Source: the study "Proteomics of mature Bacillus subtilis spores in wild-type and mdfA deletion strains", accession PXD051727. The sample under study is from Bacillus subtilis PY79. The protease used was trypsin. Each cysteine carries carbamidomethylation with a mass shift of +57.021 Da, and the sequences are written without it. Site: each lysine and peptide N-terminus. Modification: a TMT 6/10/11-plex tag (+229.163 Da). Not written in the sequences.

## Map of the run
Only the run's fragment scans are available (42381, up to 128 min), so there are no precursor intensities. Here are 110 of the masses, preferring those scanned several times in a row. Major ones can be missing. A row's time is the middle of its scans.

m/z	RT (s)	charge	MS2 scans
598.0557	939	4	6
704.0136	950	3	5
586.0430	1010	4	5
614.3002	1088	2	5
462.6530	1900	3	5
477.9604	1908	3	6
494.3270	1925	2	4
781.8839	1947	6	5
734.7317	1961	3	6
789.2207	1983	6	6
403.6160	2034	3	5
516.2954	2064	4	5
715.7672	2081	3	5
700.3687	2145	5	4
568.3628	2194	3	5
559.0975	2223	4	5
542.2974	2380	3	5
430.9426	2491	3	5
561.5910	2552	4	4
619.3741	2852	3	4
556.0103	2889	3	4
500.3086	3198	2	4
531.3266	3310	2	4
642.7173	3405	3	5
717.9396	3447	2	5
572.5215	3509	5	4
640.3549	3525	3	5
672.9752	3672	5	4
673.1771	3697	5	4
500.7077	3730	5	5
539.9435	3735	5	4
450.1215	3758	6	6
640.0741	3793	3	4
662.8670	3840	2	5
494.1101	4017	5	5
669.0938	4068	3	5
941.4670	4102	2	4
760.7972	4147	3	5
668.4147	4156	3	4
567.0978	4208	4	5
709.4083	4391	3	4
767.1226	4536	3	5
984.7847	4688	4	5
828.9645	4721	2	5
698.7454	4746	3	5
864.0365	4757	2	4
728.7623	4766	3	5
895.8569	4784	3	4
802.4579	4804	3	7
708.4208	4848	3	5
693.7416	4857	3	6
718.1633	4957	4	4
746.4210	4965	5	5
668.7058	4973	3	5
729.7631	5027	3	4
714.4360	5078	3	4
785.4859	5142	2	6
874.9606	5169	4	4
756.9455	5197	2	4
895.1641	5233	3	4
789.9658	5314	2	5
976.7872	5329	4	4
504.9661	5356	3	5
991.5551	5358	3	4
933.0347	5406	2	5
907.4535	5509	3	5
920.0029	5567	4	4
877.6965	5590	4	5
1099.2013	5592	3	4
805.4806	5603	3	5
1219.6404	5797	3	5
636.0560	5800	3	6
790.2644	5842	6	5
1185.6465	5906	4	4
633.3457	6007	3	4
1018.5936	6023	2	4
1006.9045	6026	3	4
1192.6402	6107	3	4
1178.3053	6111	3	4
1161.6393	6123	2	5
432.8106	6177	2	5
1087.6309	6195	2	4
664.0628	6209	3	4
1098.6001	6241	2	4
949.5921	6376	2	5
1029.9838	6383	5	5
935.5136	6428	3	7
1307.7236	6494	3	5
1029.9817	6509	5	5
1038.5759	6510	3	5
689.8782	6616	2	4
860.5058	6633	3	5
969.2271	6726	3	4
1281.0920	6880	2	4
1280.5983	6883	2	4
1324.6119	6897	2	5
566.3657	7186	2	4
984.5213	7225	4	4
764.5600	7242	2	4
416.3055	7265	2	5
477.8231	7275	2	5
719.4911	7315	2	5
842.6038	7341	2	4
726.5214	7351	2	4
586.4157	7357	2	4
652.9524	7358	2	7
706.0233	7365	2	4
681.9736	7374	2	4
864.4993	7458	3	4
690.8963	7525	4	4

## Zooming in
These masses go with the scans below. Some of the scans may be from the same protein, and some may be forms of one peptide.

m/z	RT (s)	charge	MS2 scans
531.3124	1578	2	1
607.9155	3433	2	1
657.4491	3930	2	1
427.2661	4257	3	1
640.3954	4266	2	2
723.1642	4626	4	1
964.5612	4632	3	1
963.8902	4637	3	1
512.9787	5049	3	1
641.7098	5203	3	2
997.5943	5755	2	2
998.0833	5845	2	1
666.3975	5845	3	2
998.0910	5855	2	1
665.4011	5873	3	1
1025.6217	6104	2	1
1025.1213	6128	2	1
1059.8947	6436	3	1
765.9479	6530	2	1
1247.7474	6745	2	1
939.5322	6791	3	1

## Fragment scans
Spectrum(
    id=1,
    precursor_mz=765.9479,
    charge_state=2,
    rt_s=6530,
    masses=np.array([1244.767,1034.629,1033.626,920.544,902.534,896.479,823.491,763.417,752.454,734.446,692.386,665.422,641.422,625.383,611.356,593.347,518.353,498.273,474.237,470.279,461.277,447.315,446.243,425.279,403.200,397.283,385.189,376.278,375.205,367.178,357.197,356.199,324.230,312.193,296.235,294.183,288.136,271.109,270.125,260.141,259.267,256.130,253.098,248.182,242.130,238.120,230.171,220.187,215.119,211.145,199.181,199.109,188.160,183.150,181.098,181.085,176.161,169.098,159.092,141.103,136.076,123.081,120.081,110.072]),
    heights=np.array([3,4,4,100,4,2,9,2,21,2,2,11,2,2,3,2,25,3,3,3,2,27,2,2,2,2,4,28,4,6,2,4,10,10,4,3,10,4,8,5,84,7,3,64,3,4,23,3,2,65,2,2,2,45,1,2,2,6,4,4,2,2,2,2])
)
Fragment assignments: no assignments
Call: not identified

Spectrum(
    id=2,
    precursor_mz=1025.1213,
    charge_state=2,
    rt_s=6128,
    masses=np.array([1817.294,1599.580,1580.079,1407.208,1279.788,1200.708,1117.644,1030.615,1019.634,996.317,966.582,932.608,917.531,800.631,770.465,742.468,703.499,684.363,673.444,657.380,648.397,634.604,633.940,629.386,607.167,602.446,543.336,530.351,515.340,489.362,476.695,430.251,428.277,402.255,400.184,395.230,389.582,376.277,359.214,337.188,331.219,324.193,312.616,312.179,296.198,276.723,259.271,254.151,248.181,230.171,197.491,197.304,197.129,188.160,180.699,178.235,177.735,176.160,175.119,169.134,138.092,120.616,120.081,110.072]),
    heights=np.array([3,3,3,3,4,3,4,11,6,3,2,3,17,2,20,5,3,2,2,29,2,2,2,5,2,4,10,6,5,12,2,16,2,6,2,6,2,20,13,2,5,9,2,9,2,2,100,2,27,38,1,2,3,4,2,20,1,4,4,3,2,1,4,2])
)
Fragment assignments:
  376.277 y_1 +K
  489.362 y_2 +I
  602.446 y_3 +I
  703.499 y_4 +T
  932.608 y_6 +TQ
  1019.634 y_7 +S
  1279.788 y_9 +FL
  359.214 b_1 +E
  430.251 b_2 +A
  543.336 b_3 +L
  657.380 b_4 +N
  770.465 b_5 +L
  917.531 b_6 +F
  1030.615 b_7 +L
  1117.644 b_8 +S
  331.219 a_1
  402.255 a_2
  515.340 a_3
  629.386 a_4
  742.468 a_5
  120.081 immonium F
  230.171 intact tag
Call: EALNLFLSTQTIIK
Certainty: confident, 99%
Alternatives: none
From: Catabolic NAD-specific glutamate dehydrogenase RocG (rocG, P39633)

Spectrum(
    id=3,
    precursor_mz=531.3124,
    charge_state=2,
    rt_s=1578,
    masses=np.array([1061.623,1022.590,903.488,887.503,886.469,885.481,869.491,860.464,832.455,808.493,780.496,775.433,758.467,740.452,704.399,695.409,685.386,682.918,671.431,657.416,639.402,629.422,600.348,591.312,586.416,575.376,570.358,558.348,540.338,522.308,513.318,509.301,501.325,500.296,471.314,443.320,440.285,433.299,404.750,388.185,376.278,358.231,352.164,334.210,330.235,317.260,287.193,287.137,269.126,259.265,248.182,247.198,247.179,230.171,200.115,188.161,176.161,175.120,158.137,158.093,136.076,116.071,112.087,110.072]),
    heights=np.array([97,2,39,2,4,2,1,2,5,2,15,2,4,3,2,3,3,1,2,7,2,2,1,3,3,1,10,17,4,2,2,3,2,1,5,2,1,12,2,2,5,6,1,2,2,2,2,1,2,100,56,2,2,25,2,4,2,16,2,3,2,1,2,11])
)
Fragment assignments:
  175.120 y_1 +R
  591.312 y_5
  704.399 y_6 +I
  775.433 y_7 +A
  287.193 b_1 +G
  358.231 b_2 +A
  471.314 b_3 +I
  558.348 b_4 +S
  657.416 b_5 +V
  758.467 b_6 +T
  887.503 b_7 +E
  158.093 y_1-NH3
  287.137 y_2-NH3
  388.185 y_3-NH3
  540.338 b_4-H2O
  639.402 b_5-H2O
  740.452 b_6-H2O
  869.491 b_7-H2O
  330.235 a_2
  443.320 a_3
  629.422 a_5
  522.308 p-H2O 2+
  1061.623 p
  112.087 immonium R-NH3
  230.171 intact tag
Call: GAISVTER
Certainty: confident, 99%
Alternatives: none
From: Glycine--tRNA ligase alpha subunit (glyQ, P54380)

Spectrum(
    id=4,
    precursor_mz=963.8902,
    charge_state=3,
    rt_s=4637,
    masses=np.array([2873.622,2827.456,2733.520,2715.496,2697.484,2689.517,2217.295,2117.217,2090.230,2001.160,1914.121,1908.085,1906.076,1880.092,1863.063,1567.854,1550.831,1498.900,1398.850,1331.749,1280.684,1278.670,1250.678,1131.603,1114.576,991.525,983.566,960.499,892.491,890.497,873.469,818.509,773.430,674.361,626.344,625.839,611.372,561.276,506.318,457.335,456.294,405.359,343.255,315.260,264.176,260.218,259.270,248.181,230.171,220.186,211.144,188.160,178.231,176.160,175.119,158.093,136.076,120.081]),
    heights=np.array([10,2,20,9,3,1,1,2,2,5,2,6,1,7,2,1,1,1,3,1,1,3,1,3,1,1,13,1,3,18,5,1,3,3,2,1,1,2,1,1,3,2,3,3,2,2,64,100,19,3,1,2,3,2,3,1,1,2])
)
Fragment assignments:
  175.119 y_1 +R
  561.276 y_6
  674.361 y_7 +L
  773.430 y_8 +V
  983.566 y_10 +PL
  1498.900 y_13 +TGK
  343.255 b_1 +L
  890.497 b_5
  1131.603 b_8 +SPG
  1278.670 b_9 +F
  2117.217 b_15
  158.093 y_1-NH3
  611.372 b_3-NH3
  873.469 b_5-NH3
  960.499 b_6-NH3
  1114.576 b_8-NH3
  315.260 a_1
  1250.678 a_9
  120.081 immonium F
  230.171 intact tag
Call: LREFDSPGFITGKPLVLGGSQGR
Certainty: probable, 90%
Alternatives: none
From: Catabolic NAD-specific glutamate dehydrogenase RocG (rocG, P39633)

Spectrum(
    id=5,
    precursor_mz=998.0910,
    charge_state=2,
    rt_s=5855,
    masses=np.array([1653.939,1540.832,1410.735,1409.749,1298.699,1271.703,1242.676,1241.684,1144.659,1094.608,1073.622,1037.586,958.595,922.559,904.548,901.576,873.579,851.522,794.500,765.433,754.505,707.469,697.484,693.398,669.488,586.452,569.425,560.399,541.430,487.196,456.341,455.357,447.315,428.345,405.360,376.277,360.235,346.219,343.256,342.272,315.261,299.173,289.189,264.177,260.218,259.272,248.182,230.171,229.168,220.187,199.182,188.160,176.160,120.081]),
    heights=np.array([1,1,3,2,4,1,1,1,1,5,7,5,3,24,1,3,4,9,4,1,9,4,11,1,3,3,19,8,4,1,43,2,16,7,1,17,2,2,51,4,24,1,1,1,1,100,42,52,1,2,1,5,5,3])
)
Fragment assignments:
  376.277 y_1 +K
  447.315 y_2 +A
  560.399 y_3 +L
  707.469 y_4 +F
  794.500 y_5 +S
  851.522 y_6 +G
  922.559 y_7 +A
  1037.586 y_8 +N[Deamidated]
  1094.608 y_9 +G
  1241.684 y_10 +F
  1298.699 y_11 +G
  343.256 b_1 +I
  456.341 b_2 +I
  569.425 b_3 +I
  697.484 b_4 +Q
  754.505 b_5 +G
  901.576 b_6 +F
  958.595 b_7 +G
  1073.622 b_8 +N[Deamidated]
  1144.659 b_9 +A
  904.548 y_7-H2O
  315.261 a_1
  428.345 a_2
  541.430 a_3
  669.488 a_4
  873.579 a_6
  299.173 IQG internal
  120.081 immonium F
  230.171 intact tag
  1242.676 y_10 isotope
Call: IIIQGFGN[Deamidated]AGSFLAK
Certainty: confident, 99%
Alternatives: none
From: Catabolic NAD-specific glutamate dehydrogenase RocG (rocG, P39633)

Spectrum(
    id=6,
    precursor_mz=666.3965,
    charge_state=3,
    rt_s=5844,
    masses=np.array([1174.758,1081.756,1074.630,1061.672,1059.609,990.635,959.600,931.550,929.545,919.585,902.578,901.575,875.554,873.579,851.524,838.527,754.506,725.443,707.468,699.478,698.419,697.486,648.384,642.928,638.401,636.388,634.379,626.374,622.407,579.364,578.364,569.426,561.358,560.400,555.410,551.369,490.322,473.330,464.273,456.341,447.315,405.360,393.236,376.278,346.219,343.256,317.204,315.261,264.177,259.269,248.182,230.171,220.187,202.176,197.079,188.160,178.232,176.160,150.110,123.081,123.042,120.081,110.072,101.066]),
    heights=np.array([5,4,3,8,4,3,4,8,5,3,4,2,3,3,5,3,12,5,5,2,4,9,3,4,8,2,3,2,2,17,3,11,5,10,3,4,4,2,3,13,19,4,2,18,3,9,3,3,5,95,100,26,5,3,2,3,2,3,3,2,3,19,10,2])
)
Fragment assignments:
  376.278 y_1 +K
  447.315 y_2 +A
  560.400 y_3 +L
  707.468 y_4 +F
  851.524 y_6 +GS
  343.256 b_1 +I
  456.341 b_2 +I
  569.426 b_3 +I
  697.486 b_4 +Q
  754.506 b_5 +G
  901.575 b_6 +F
  315.261 a_1
  873.579 a_6
  120.081 immonium F
  230.171 intact tag
  902.578 b_6 isotope
Call: IIIQGFGN[Deamidated]AGSFLAK selected as M+2
Certainty: probable, 85%
Alternatives: IIIQGFGNAGSFLAK selected as M+3 (unlikely, 5%)
The 1 Da shift has two readings: isotope or deamidation.
From: Catabolic NAD-specific glutamate dehydrogenase RocG (rocG, P39633)

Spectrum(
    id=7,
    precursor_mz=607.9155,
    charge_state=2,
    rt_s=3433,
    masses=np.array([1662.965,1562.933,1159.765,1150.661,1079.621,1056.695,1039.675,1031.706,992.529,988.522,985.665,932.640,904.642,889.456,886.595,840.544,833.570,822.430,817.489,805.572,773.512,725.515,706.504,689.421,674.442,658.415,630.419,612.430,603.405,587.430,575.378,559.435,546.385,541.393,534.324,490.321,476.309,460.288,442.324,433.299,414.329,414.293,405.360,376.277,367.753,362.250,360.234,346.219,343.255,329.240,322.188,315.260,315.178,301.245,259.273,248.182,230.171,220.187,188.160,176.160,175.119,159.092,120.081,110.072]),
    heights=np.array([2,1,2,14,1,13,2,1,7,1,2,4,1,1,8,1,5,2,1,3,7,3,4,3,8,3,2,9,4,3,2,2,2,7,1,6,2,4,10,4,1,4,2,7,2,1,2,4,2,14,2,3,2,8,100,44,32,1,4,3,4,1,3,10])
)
Fragment assignments:
  376.277 y_1 +K
  490.321 y_2 +N
  603.405 y_3 +I
  674.442 y_4 +A
  773.512 y_5 +V
  886.595 y_6 +I
  329.240 b_1 +V
  442.324 b_2 +I
  541.393 b_3 +V
  612.430 b_4 +A
  725.515 b_5 +I
  301.245 a_1
  414.329 a_2
  230.171 intact tag
Call: VIVAINK
Certainty: confident, 99%
Alternatives: none
From: Electron transfer flavoprotein subunit alpha (etfA, P94551) (or a close relative)

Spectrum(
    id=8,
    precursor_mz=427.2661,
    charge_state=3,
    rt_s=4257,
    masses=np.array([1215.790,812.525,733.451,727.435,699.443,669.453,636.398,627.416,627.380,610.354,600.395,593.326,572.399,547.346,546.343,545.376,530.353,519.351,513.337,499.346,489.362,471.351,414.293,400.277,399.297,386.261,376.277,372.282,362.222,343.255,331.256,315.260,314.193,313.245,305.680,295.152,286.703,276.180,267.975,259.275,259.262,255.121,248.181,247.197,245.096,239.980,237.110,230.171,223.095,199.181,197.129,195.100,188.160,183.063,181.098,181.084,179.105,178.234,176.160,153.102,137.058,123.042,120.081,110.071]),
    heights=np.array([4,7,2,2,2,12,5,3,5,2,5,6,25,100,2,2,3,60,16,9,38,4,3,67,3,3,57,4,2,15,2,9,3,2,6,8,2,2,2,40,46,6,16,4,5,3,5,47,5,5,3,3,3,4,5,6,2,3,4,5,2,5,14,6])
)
Fragment assignments:
  376.277 y_1 +K
  489.362 y_2 +L
  636.398 y_3 +M[Oxidation]
  733.451 y_4 +P
  343.255 b_1 +L
  400.277 b_2 +G
  547.346 b_3 +F
  471.351 y_2-H2O
  572.399 y_3-CH4SO
  669.453 y_4-CH4SO
  727.435 b_5-CH4SO
  315.260 a_1
  372.282 a_2
  519.351 a_3
  245.096 PM[Oxidation] internal
  120.081 immonium F
  230.171 intact tag
Call: LGFPM[Oxidation]LK
Certainty: confident, 99%
Alternatives: none
From: Glycine--tRNA ligase alpha subunit (glyQ, P54380)

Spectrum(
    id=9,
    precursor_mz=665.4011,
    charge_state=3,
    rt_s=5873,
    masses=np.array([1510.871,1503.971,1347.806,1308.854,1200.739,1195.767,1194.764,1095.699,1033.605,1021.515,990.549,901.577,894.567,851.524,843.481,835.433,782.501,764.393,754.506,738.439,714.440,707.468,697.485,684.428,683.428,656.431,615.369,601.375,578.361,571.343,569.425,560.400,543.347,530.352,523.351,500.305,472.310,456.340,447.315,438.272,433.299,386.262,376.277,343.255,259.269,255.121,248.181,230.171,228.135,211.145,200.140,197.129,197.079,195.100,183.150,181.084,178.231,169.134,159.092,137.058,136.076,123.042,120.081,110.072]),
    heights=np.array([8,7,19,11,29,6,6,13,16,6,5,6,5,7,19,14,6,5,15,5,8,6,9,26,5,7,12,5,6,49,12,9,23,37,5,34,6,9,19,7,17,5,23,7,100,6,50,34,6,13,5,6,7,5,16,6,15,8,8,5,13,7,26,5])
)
Compared with scan 5, the neutral mass is about 0.99 Da lighter. Shared peaks include that scan's b_4, b_5, b_6, y_1, y_2, y_3, y_4 and y_6.
Fragment assignments:
  376.277 y_1 +K
  447.315 y_2 +A
  560.400 y_3 +L
  707.468 y_4 +F
  851.524 y_6 +GS
  343.255 b_1 +I
  456.340 b_2 +I
  569.425 b_3 +I
  697.485 b_4 +Q
  754.506 b_5 +G
  901.577 b_6 +F
  120.081 immonium F
  230.171 intact tag
Call: IIIQGFGNAGSFLAK
Certainty: confident, 99%
Alternatives: none
From: Catabolic NAD-specific glutamate dehydrogenase RocG (rocG, P39633)

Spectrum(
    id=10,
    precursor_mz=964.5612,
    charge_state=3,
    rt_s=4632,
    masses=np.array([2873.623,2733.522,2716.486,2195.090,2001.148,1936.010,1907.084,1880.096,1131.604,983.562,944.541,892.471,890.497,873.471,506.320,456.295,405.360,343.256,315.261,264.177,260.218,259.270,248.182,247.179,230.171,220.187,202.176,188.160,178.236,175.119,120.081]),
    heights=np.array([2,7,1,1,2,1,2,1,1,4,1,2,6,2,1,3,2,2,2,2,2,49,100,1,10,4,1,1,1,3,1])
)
Fragment assignments:
  175.119 y_1 +R
  983.562 y_10
  343.256 b_1 +L
  890.497 b_5
  1131.604 b_8 +SPG
  1907.084 b_13
  873.471 b_5-NH3
  315.261 a_1
  120.081 immonium F
  230.171 intact tag
Call: LREFDSPGFITGKPLVLGGSQGR selected as M+2
Certainty: possible, 60%
Alternatives: none
From: Catabolic NAD-specific glutamate dehydrogenase RocG (rocG, P39633), if the peptide is right

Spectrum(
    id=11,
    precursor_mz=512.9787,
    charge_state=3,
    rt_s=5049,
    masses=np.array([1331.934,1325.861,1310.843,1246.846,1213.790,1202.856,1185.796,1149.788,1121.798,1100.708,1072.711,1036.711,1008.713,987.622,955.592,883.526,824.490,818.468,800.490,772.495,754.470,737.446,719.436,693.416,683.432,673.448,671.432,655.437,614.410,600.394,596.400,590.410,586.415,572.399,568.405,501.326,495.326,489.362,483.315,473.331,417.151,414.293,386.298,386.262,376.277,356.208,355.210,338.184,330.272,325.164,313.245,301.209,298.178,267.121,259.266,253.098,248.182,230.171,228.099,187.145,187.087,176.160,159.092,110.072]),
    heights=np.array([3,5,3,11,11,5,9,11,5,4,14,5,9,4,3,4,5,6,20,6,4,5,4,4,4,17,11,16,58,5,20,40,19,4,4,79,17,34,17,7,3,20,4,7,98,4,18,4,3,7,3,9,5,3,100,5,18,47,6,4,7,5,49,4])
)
Fragment assignments:
  376.277 y_1 +K
  489.362 y_2 +L
  590.410 y_3 +T
  737.446 y_4 +M[Oxidation]
  301.209 b_1 +A
  414.293 b_2 +L
  501.326 b_3 +S
  614.410 b_4 +I
  800.490 b_5 +W
  572.399 y_3-H2O
  673.448 y_4-CH4SO
  719.436 y_4-H2O
  483.315 b_3-H2O
  596.400 b_4-H2O
  883.526 b_6-CH4SO
  386.298 a_2
  473.331 a_3
  586.415 a_4
  772.495 a_5
  159.092 immonium W
  230.171 intact tag
Call: ALSIWM[Oxidation]TLK
Certainty: confident, 99%
Alternatives: none
From: Catabolic NAD-specific glutamate dehydrogenase RocG (rocG, P39633)

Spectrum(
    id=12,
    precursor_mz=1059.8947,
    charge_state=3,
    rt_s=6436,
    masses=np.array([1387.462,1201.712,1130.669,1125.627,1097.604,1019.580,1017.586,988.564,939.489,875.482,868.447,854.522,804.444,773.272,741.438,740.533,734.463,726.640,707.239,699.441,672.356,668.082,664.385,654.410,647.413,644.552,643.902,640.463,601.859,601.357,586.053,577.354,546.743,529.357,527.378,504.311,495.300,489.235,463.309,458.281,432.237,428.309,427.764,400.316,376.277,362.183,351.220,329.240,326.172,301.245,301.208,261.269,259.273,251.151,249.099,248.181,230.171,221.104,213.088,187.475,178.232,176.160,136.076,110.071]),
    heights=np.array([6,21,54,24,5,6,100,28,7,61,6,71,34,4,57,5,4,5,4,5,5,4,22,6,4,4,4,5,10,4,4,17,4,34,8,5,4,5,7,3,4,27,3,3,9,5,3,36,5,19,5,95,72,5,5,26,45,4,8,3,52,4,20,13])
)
Fragment assignments:
  376.277 y_1 +K
  463.309 y_2 +S
  577.354 y_3 +N
  664.385 y_4 +S
  868.447 y_6 +GM[Oxidation]
  939.489 y_7 +A
  329.240 b_1 +V
  428.309 b_2 +V
  529.357 b_3 +T
  741.438 b_5 +PD
  854.522 b_6 +L
  1017.586 b_7 +Y
  1130.669 b_8 +I
  1201.712 b_9 +A
  804.444 y_6-CH4SO
  875.482 y_7-CH4SO
  988.564 y_8-CH4SO
  1125.627 y_9-CH4SO
  301.245 a_1
  400.316 a_2
  213.088 PD internal
  251.151 HL internal
  326.172 PDL internal
  489.235 PDLY internal
  110.071 immonium H
  136.076 immonium Y
  230.171 intact tag
Call: VVTPDLYIACGISGAIQHLAGM[Oxidation]SNSK selected as M+1
Certainty: possible, 50%
Alternatives: VVTPDLYIACGISGAIQ[Deamidated]HLAGM[Oxidation]SNSK (possible, 50%)
The 1 Da shift has two readings: isotope or deamidation.
From: Electron transfer flavoprotein subunit alpha (etfA, P94551)

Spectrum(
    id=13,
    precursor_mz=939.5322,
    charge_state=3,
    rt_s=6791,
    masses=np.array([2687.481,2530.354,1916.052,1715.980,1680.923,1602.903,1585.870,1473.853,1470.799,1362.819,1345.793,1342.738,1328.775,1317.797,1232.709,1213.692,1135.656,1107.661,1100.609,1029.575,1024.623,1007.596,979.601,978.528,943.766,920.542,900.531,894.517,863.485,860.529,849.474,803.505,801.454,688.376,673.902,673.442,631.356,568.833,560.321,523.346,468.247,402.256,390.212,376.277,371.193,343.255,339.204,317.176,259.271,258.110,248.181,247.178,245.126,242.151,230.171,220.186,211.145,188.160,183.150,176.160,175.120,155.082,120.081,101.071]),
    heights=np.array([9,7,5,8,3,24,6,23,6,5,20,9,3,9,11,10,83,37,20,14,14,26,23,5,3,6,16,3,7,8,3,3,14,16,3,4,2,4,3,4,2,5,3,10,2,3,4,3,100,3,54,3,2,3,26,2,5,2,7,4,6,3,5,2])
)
Fragment assignments:
  175.120 y_1 +R
  390.212 y_4 +GAS
  560.321 y_6 +AV
  631.356 y_7 +A
  688.376 y_8 +G
  801.454 y_9 +L
  900.531 y_10 +V
  1029.575 y_11 +E
  1100.609 y_12 +A
  1213.692 y_13 +L
  1342.738 y_14 +E
  1470.799 y_15 +Q
  1680.923 y_17 +PL
  978.528 y_19 2+ +FQ
  803.505 b_3 +SKE
  402.256 b_3 2+
  860.529 b_4 +G
  1007.596 b_5 +F
  1135.656 b_6 +Q
  1232.709 b_7 +P
  1345.793 b_8 +L
  1473.853 b_9 +Q
  1602.903 b_10 +E
  1715.980 b_11 +L
  1916.052 b_13 +AE
  245.126 y_2-NH3
  1328.775 b_8-NH3
  1585.870 b_10-NH3
  979.601 a_5
  1107.661 a_6
  1317.797 a_8
  183.150 PL-CO internal
  211.145 PL internal
  242.151 LQ internal
  258.110 QE internal
  339.204 QPL internal
  371.193 LQE internal
  468.247 PLQE internal
  101.071 immonium Q
  120.081 immonium F
  230.171 intact tag
Call: SKEGFQPLQELAEVLGAAVGASR selected as M+1
Certainty: confident, 99%
Alternatives: none
From: Electron transfer flavoprotein subunit alpha (etfA, P94551)

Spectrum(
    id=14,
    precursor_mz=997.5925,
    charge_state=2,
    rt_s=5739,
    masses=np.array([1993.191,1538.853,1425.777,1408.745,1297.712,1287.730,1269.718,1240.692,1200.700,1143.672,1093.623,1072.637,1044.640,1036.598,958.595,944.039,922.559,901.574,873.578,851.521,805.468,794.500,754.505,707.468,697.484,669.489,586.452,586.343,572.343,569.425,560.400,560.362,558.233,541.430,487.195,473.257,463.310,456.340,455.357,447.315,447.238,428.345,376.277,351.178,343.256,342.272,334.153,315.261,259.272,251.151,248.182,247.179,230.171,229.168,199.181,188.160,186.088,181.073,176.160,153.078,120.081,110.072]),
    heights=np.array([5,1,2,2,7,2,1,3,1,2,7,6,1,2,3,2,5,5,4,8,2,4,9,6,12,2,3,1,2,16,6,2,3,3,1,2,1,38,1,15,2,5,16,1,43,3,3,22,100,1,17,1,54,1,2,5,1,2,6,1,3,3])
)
The same neutral mass as scan 9, at another charge, but 2 min earlier. Recurring here: that scan's b_4, b_5, b_6, y_1, y_2, y_3, y_4 and y_6.
Fragment assignments:
  376.277 y_1 +K
  447.315 y_2 +A
  560.400 y_3 +L
  707.468 y_4 +F
  794.500 y_5 +S
  851.521 y_6 +G
  922.559 y_7 +A
  1036.598 y_8 +N
  1093.623 y_9 +G
  1240.692 y_10 +F
  1297.712 y_11 +G
  1425.777 y_12 +Q
  1538.853 y_13 +I
  343.256 b_1 +I
  456.340 b_2 +I
  569.425 b_3 +I
  697.484 b_4 +Q
  754.505 b_5 +G
  901.574 b_6 +F
  958.595 b_7 +G
  1072.637 b_8 +N
  1143.672 b_9 +A
  1200.700 b_10 +G
  1287.730 b_11 +S
  1408.745 y_12-NH3
  1269.718 b_11-H2O
  315.261 a_1
  428.345 a_2
  541.430 a_3
  669.489 a_4
  873.578 a_6
  1044.640 a_8
  186.088 QG internal
  120.081 immonium F
  230.171 intact tag
Call: IIIQGFGNAGSFLAK
Certainty: confident, 99%
Alternatives: none
From: Catabolic NAD-specific glutamate dehydrogenase RocG (rocG, P39633)

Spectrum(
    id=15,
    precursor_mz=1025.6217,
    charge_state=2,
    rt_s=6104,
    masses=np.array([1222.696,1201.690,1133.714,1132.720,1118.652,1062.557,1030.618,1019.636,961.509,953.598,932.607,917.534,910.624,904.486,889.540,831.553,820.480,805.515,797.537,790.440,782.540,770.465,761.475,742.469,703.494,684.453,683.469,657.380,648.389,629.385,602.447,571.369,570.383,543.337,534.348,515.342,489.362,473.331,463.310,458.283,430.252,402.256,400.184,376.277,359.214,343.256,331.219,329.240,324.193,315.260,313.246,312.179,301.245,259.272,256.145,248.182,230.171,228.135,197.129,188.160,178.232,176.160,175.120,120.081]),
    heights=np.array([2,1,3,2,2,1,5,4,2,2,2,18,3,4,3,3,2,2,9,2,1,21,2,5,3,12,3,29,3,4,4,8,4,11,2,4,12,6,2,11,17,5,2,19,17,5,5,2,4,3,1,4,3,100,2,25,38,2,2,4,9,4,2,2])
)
Fragment assignments:
  376.277 y_1 +K
  489.362 y_2 +I
  602.447 y_3 +I
  703.494 y_4 +T
  831.553 y_5 +Q
  932.607 y_6 +T
  1019.636 y_7 +S
  1132.720 y_8 +L
  359.214 b_1 +E
  430.252 b_2 +A
  543.337 b_3 +L
  657.380 b_4 +N
  770.465 b_5 +L
  917.534 b_6 +F
  1030.618 b_7 +L
  331.219 a_1
  402.256 a_2
  515.342 a_3
  629.385 a_4
  742.469 a_5
  889.540 a_6
  120.081 immonium F
  230.171 intact tag
  1133.714 y_8 isotope
Call: EALNLFLSTQTIIK selected as M+1
Certainty: confident, 99%
Alternatives: none
From: Catabolic NAD-specific glutamate dehydrogenase RocG (rocG, P39633)

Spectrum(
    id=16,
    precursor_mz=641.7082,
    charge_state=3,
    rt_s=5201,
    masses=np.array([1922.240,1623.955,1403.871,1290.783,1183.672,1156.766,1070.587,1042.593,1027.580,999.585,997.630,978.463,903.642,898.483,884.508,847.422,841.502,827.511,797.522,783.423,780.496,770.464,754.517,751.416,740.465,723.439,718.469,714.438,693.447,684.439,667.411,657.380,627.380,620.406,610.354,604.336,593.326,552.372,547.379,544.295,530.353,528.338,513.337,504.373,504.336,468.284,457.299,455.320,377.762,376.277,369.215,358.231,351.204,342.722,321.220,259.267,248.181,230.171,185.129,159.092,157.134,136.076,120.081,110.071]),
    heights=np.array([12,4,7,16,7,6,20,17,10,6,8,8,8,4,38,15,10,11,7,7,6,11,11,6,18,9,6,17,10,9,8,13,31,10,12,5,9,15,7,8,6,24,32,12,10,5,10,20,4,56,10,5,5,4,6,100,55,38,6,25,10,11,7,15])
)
Fragment assignments:
  376.277 y_1 +K
  504.336 y_2 +Q
  718.469 y_4 +TL
  604.336 b_3 +M[Oxidation]NI
  847.422 b_5 +QD
  978.463 b_6 +M
  783.423 b_5-CH4SO
  230.171 intact tag
Call: M[Oxidation]NIQDMILTLQK selected as M+1
Certainty: possible, 55%
Alternatives: none
From: Glycine--tRNA ligase alpha subunit (glyQ, P54380), if the peptide is right

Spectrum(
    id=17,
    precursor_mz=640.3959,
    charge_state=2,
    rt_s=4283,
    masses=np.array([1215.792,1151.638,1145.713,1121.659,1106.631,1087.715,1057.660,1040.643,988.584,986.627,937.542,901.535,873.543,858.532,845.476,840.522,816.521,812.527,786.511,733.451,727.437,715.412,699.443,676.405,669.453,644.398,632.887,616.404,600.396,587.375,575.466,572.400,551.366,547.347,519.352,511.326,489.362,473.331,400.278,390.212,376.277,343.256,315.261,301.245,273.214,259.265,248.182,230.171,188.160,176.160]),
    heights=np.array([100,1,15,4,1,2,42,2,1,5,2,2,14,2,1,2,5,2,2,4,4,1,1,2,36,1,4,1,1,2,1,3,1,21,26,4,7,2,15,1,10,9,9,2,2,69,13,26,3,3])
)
Same neutral mass as scan 8, in a different charge state and at about the same time. Recurring here: scan 8's b_1, b_2, b_3, y_1, y_2 and y_4.
Fragment assignments:
  376.277 y_1 +K
  489.362 y_2 +L
  733.451 y_4 +PM[Oxidation]
  937.542 y_6 +GF
  343.256 b_1 +L
  400.278 b_2 +G
  547.347 b_3 +F
  644.398 b_4 +P
  572.400 y_3-CH4SO
  669.453 y_4-CH4SO
  816.521 y_5-CH4SO
  873.543 y_6-CH4SO
  727.437 b_5-CH4SO
  840.522 b_6-CH4SO
  315.261 a_1
  519.352 a_3
  616.404 a_4
  230.171 intact tag
Call: LGFPM[Oxidation]LK
Certainty: confident, 99%
Alternatives: none
From: Glycine--tRNA ligase alpha subunit (glyQ, P54380)

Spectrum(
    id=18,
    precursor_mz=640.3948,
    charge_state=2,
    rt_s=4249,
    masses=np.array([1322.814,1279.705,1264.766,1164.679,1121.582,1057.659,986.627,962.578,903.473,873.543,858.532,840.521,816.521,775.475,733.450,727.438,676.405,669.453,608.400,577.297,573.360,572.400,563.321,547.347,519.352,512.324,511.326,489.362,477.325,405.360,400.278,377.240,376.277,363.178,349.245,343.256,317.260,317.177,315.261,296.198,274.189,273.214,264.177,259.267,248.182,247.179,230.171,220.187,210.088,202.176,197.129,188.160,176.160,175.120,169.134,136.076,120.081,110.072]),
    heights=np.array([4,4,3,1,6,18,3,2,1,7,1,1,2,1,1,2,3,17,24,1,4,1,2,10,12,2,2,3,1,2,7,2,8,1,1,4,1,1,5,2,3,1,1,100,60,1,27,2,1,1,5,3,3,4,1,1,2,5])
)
Same neutral mass as scan 8, in a different charge state and at about the same time. Recurring here: that scan's b_1, b_2, b_3, y_1, y_2 and y_4.
Fragment assignments:
  376.277 y_1 +K
  489.362 y_2 +L
  733.450 y_4 +PM[Oxidation]
  343.256 b_1 +L
  400.278 b_2 +G
  547.347 b_3 +F
  572.400 y_3-CH4SO
  669.453 y_4-CH4SO
  816.521 y_5-CH4SO
  873.543 y_6-CH4SO
  727.438 b_5-CH4SO
  840.521 b_6-CH4SO
  315.261 a_1
  519.352 a_3
  608.400 p-CH4SO 2+
  120.081 immonium F
  230.171 intact tag
Call: LGFPM[Oxidation]LK
Certainty: probable, 90%
Alternatives: none
From: Glycine--tRNA ligase alpha subunit (glyQ, P54380)

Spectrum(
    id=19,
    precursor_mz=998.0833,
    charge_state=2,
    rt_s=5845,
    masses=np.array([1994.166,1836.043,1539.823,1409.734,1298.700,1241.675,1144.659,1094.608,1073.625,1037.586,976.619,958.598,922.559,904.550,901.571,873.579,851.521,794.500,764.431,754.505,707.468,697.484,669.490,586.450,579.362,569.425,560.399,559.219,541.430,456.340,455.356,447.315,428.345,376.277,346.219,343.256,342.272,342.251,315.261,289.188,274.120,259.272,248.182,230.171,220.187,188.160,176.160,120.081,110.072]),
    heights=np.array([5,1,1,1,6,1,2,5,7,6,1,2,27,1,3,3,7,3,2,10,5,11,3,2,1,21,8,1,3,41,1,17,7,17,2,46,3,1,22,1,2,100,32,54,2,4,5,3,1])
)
Same precursor as scan 5 and at about the same time. The peaks in common include that scan's y_4, y_5, y_6, y_7, y_8, y_9, y_10 and y_11.
Fragment assignments:
  376.277 y_1 +K
  447.315 y_2 +A
  560.399 y_3 +L
  707.468 y_4 +F
  794.500 y_5 +S
  851.521 y_6 +G
  922.559 y_7 +A
  1037.586 y_8 +N[Deamidated]
  1094.608 y_9 +G
  1241.675 y_10 +F
  1298.700 y_11 +G
  343.256 b_1 +I
  456.340 b_2 +I
  569.425 b_3 +I
  697.484 b_4 +Q
  754.505 b_5 +G
  901.571 b_6 +F
  958.598 b_7 +G
  1073.625 b_8 +N[Deamidated]
  1144.659 b_9 +A
  904.550 y_7-H2O
  1409.734 y_12-NH3
  315.261 a_1
  428.345 a_2
  541.430 a_3
  669.490 a_4
  873.579 a_6
  120.081 immonium F
  230.171 intact tag
Call: IIIQGFGN[Deamidated]AGSFLAK
Certainty: confident, 99%
Alternatives: none
From: Catabolic NAD-specific glutamate dehydrogenase RocG (rocG, P39633)

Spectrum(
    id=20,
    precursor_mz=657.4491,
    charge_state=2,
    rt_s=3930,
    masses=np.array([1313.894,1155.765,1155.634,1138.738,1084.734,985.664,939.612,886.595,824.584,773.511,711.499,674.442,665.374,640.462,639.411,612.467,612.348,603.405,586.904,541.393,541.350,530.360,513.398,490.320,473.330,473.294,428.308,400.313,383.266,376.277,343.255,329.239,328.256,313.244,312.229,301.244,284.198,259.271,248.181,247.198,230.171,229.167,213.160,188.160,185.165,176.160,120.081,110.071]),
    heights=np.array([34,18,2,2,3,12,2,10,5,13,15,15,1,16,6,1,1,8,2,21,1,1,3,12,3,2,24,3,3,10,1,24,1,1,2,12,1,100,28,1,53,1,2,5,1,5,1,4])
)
Against scan 7, the neutral mass is about 99.07 Da heavier. The peaks in common include scan 7's b_1, y_1, y_2, y_3, y_4, y_5 and y_6. Moved by the same mass: that scan's b_2 to 541.393 (b_3 here), b_3 to 640.462 (b_4 here), b_4 to 711.499 (b_5 here), b_5 to 824.584 (b_6 here).
Fragment assignments:
  376.277 y_1 +K
  490.320 y_2 +N
  603.405 y_3 +I
  674.442 y_4 +A
  773.511 y_5 +V
  886.595 y_6 +I
  985.664 y_7 +V
  329.239 b_1 +V
  428.308 b_2 +V
  541.393 b_3 +I
  640.462 b_4 +V
  711.499 b_5 +A
  824.584 b_6 +I
  473.294 y_2-NH3
  301.244 a_1
  400.313 a_2
  513.398 a_3
  612.467 a_4
  1313.894 p
  185.165 VI-CO internal
  213.160 VI internal
  284.198 IVA internal
  312.229 VIV internal
  383.266 VIVA internal
  230.171 intact tag
Call: VVIVAINK
Certainty: confident, 99%
Alternatives: none
From: a variant or close relative of Electron transfer flavoprotein subunit alpha (etfA, P94551)

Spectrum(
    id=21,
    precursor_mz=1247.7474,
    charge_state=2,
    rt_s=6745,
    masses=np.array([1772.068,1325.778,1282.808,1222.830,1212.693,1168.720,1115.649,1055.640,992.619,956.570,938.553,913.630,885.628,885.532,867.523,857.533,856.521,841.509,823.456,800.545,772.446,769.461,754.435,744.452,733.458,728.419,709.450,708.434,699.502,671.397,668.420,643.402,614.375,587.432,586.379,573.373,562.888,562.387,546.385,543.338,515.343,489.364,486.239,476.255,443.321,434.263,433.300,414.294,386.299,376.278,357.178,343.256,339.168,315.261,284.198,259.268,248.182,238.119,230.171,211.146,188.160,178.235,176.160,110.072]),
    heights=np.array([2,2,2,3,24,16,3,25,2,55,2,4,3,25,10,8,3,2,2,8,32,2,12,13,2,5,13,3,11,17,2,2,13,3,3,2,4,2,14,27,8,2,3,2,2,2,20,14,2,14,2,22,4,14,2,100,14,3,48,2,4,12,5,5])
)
Fragment assignments:
  376.278 y_1 +K
  433.300 y_2 +G
  546.385 y_3 +L
  709.450 y_4 +Y
  856.521 y_5 +F
  1212.693 y_9
  1325.778 y_10 +L
  769.461 y_12 2+ +VL
  343.256 b_1 +L
  414.294 b_2 +A
  543.338 b_3 +E
  614.375 b_4 +A
  671.397 b_5 +G
  772.446 b_6 +T
  885.532 b_7 +I
  956.570 b_8 +A
  1055.640 b_9 +V
  1168.720 b_10 +L
  754.435 b_6-H2O
  867.523 b_7-H2O
  938.553 b_8-H2O
  315.261 a_1
  386.299 a_2
  515.343 a_3
  586.379 a_4
  643.402 a_5
  744.452 a_6
  857.533 a_7
  211.146 LP internal
  284.198 IAV internal
  357.178 PGTT internal
  230.171 intact tag
Call: LAEAGTIAVLLPGTTFYLGK selected as M+1
Certainty: confident, 99%
Alternatives: none
From: Imidazolonepropionase (hutI, P42084)

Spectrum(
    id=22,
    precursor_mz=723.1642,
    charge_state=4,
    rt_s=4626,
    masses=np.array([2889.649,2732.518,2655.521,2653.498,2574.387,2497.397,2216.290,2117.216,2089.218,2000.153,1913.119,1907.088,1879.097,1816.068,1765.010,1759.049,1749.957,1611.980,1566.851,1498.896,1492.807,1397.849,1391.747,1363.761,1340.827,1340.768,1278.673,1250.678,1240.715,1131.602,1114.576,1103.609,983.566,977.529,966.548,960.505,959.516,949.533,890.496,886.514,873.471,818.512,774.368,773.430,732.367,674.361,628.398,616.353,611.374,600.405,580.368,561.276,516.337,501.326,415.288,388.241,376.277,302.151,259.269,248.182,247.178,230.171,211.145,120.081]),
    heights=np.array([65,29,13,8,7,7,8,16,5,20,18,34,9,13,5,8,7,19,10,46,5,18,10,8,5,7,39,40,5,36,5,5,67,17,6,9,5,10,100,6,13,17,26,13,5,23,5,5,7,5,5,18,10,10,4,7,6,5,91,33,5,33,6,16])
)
The same neutral mass as scan 4, at another charge and at about the same time. Recurring here: scan 4's b_8, b_9, b_15, y_6, y_7, y_8, y_10 and y_13.
Fragment assignments:
  561.276 y_6
  674.361 y_7 +L
  773.430 y_8 +V
  886.514 y_9 +L
  983.566 y_10 +P
  1340.827 y_11 +K
  1397.849 y_12 +G
  1498.896 y_13 +T
  1611.980 y_14 +I
  1759.049 y_15 +F
  1816.068 y_16 +G
  1913.119 y_17 +P
  2000.153 y_18 +S
  628.398 b_3 +LRE
  388.241 b_4 2+ +F
  890.496 b_5 +D
  977.529 b_6 +S
  1131.602 b_8 +PG
  1278.673 b_9 +F
  1391.747 b_10 +I
  1492.807 b_11 +T
  1907.088 b_13 +GK
  2117.216 b_15 +PL
  2216.290 b_16 +V
  966.548 y_10-NH3
  611.374 b_3-NH3
  873.471 b_5-NH3
  959.516 b_6-H2O
  960.505 b_6-NH3
  1114.576 b_8-NH3
  600.405 a_3
  949.533 a_6
  1103.609 a_8
  1250.678 a_9
  1363.761 a_10
  1879.097 a_13
  2089.218 a_15
  2889.649 p
  211.145 PL internal
  302.151 PGF internal
  415.288 GK internal
  516.337 TGK internal
  120.081 immonium F
  230.171 intact tag
Call: LREFDSPGFITGKPLVLGGSQGR
Certainty: confident, 99%
Alternatives: none
From: Catabolic NAD-specific glutamate dehydrogenase RocG (rocG, P39633)

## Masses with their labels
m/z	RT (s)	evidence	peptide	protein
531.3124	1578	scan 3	GAISVTER	glyQ
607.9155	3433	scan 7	VIVAINK	etfA (or a close relative)
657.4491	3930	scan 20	VVIVAINK	a variant or close relative of etfA
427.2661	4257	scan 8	LGFPM[Oxidation]LK	glyQ
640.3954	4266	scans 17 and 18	LGFPM[Oxidation]LK	glyQ
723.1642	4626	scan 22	LREFDSPGFITGKPLVLGGSQGR	rocG
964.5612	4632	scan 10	LREFDSPGFITGKPLVLGGSQGR selected as M+2 (uncertain)	rocG, if the peptide is right
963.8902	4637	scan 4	LREFDSPGFITGKPLVLGGSQGR	rocG
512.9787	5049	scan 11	ALSIWM[Oxidation]TLK	rocG
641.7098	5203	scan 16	M[Oxidation]NIQDMILTLQK selected as M+1 (uncertain)	glyQ, if the peptide is right
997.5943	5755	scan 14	IIIQGFGNAGSFLAK	rocG
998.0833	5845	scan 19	IIIQGFGN[Deamidated]AGSFLAK	rocG
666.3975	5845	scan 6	IIIQGFGN[Deamidated]AGSFLAK selected as M+2	rocG
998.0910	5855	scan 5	IIIQGFGN[Deamidated]AGSFLAK	rocG
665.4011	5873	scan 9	IIIQGFGNAGSFLAK	rocG
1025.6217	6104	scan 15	EALNLFLSTQTIIK selected as M+1	rocG
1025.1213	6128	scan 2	EALNLFLSTQTIIK	rocG
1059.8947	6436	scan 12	VVTPDLYIACGISGAIQHLAGM[Oxidation]SNSK selected as M+1 (uncertain)	etfA
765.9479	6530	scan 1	unknown	-
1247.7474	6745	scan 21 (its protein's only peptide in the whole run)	LAEAGTIAVLLPGTTFYLGK selected as M+1	hutI (rests on one peptide)
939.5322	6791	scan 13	SKEGFQPLQELAEVLGAAVGASR selected as M+1	etfA

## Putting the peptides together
- Scans 2, 4, 5, 6, 9, 11, 14, 15, 19 and 22: 4 peptides of Catabolic NAD-specific glutamate dehydrogenase RocG (rocG, P39633). These scans cover residues 13-26, 96-104, 174-196 and 224-238 of its 424 residues. Scan 10 may belong here too.
- Scans 3, 8, 17 and 18: 2 peptides of Glycine--tRNA ligase alpha subunit (glyQ, P54380). These scans cover residues 250-257 and 282-288 of its 295 residues. Scan 16 may belong here too.
- Scans 7, 12, 13 and 20: 4 peptides of Electron transfer flavoprotein subunit alpha (etfA, P94551) or of its close relatives.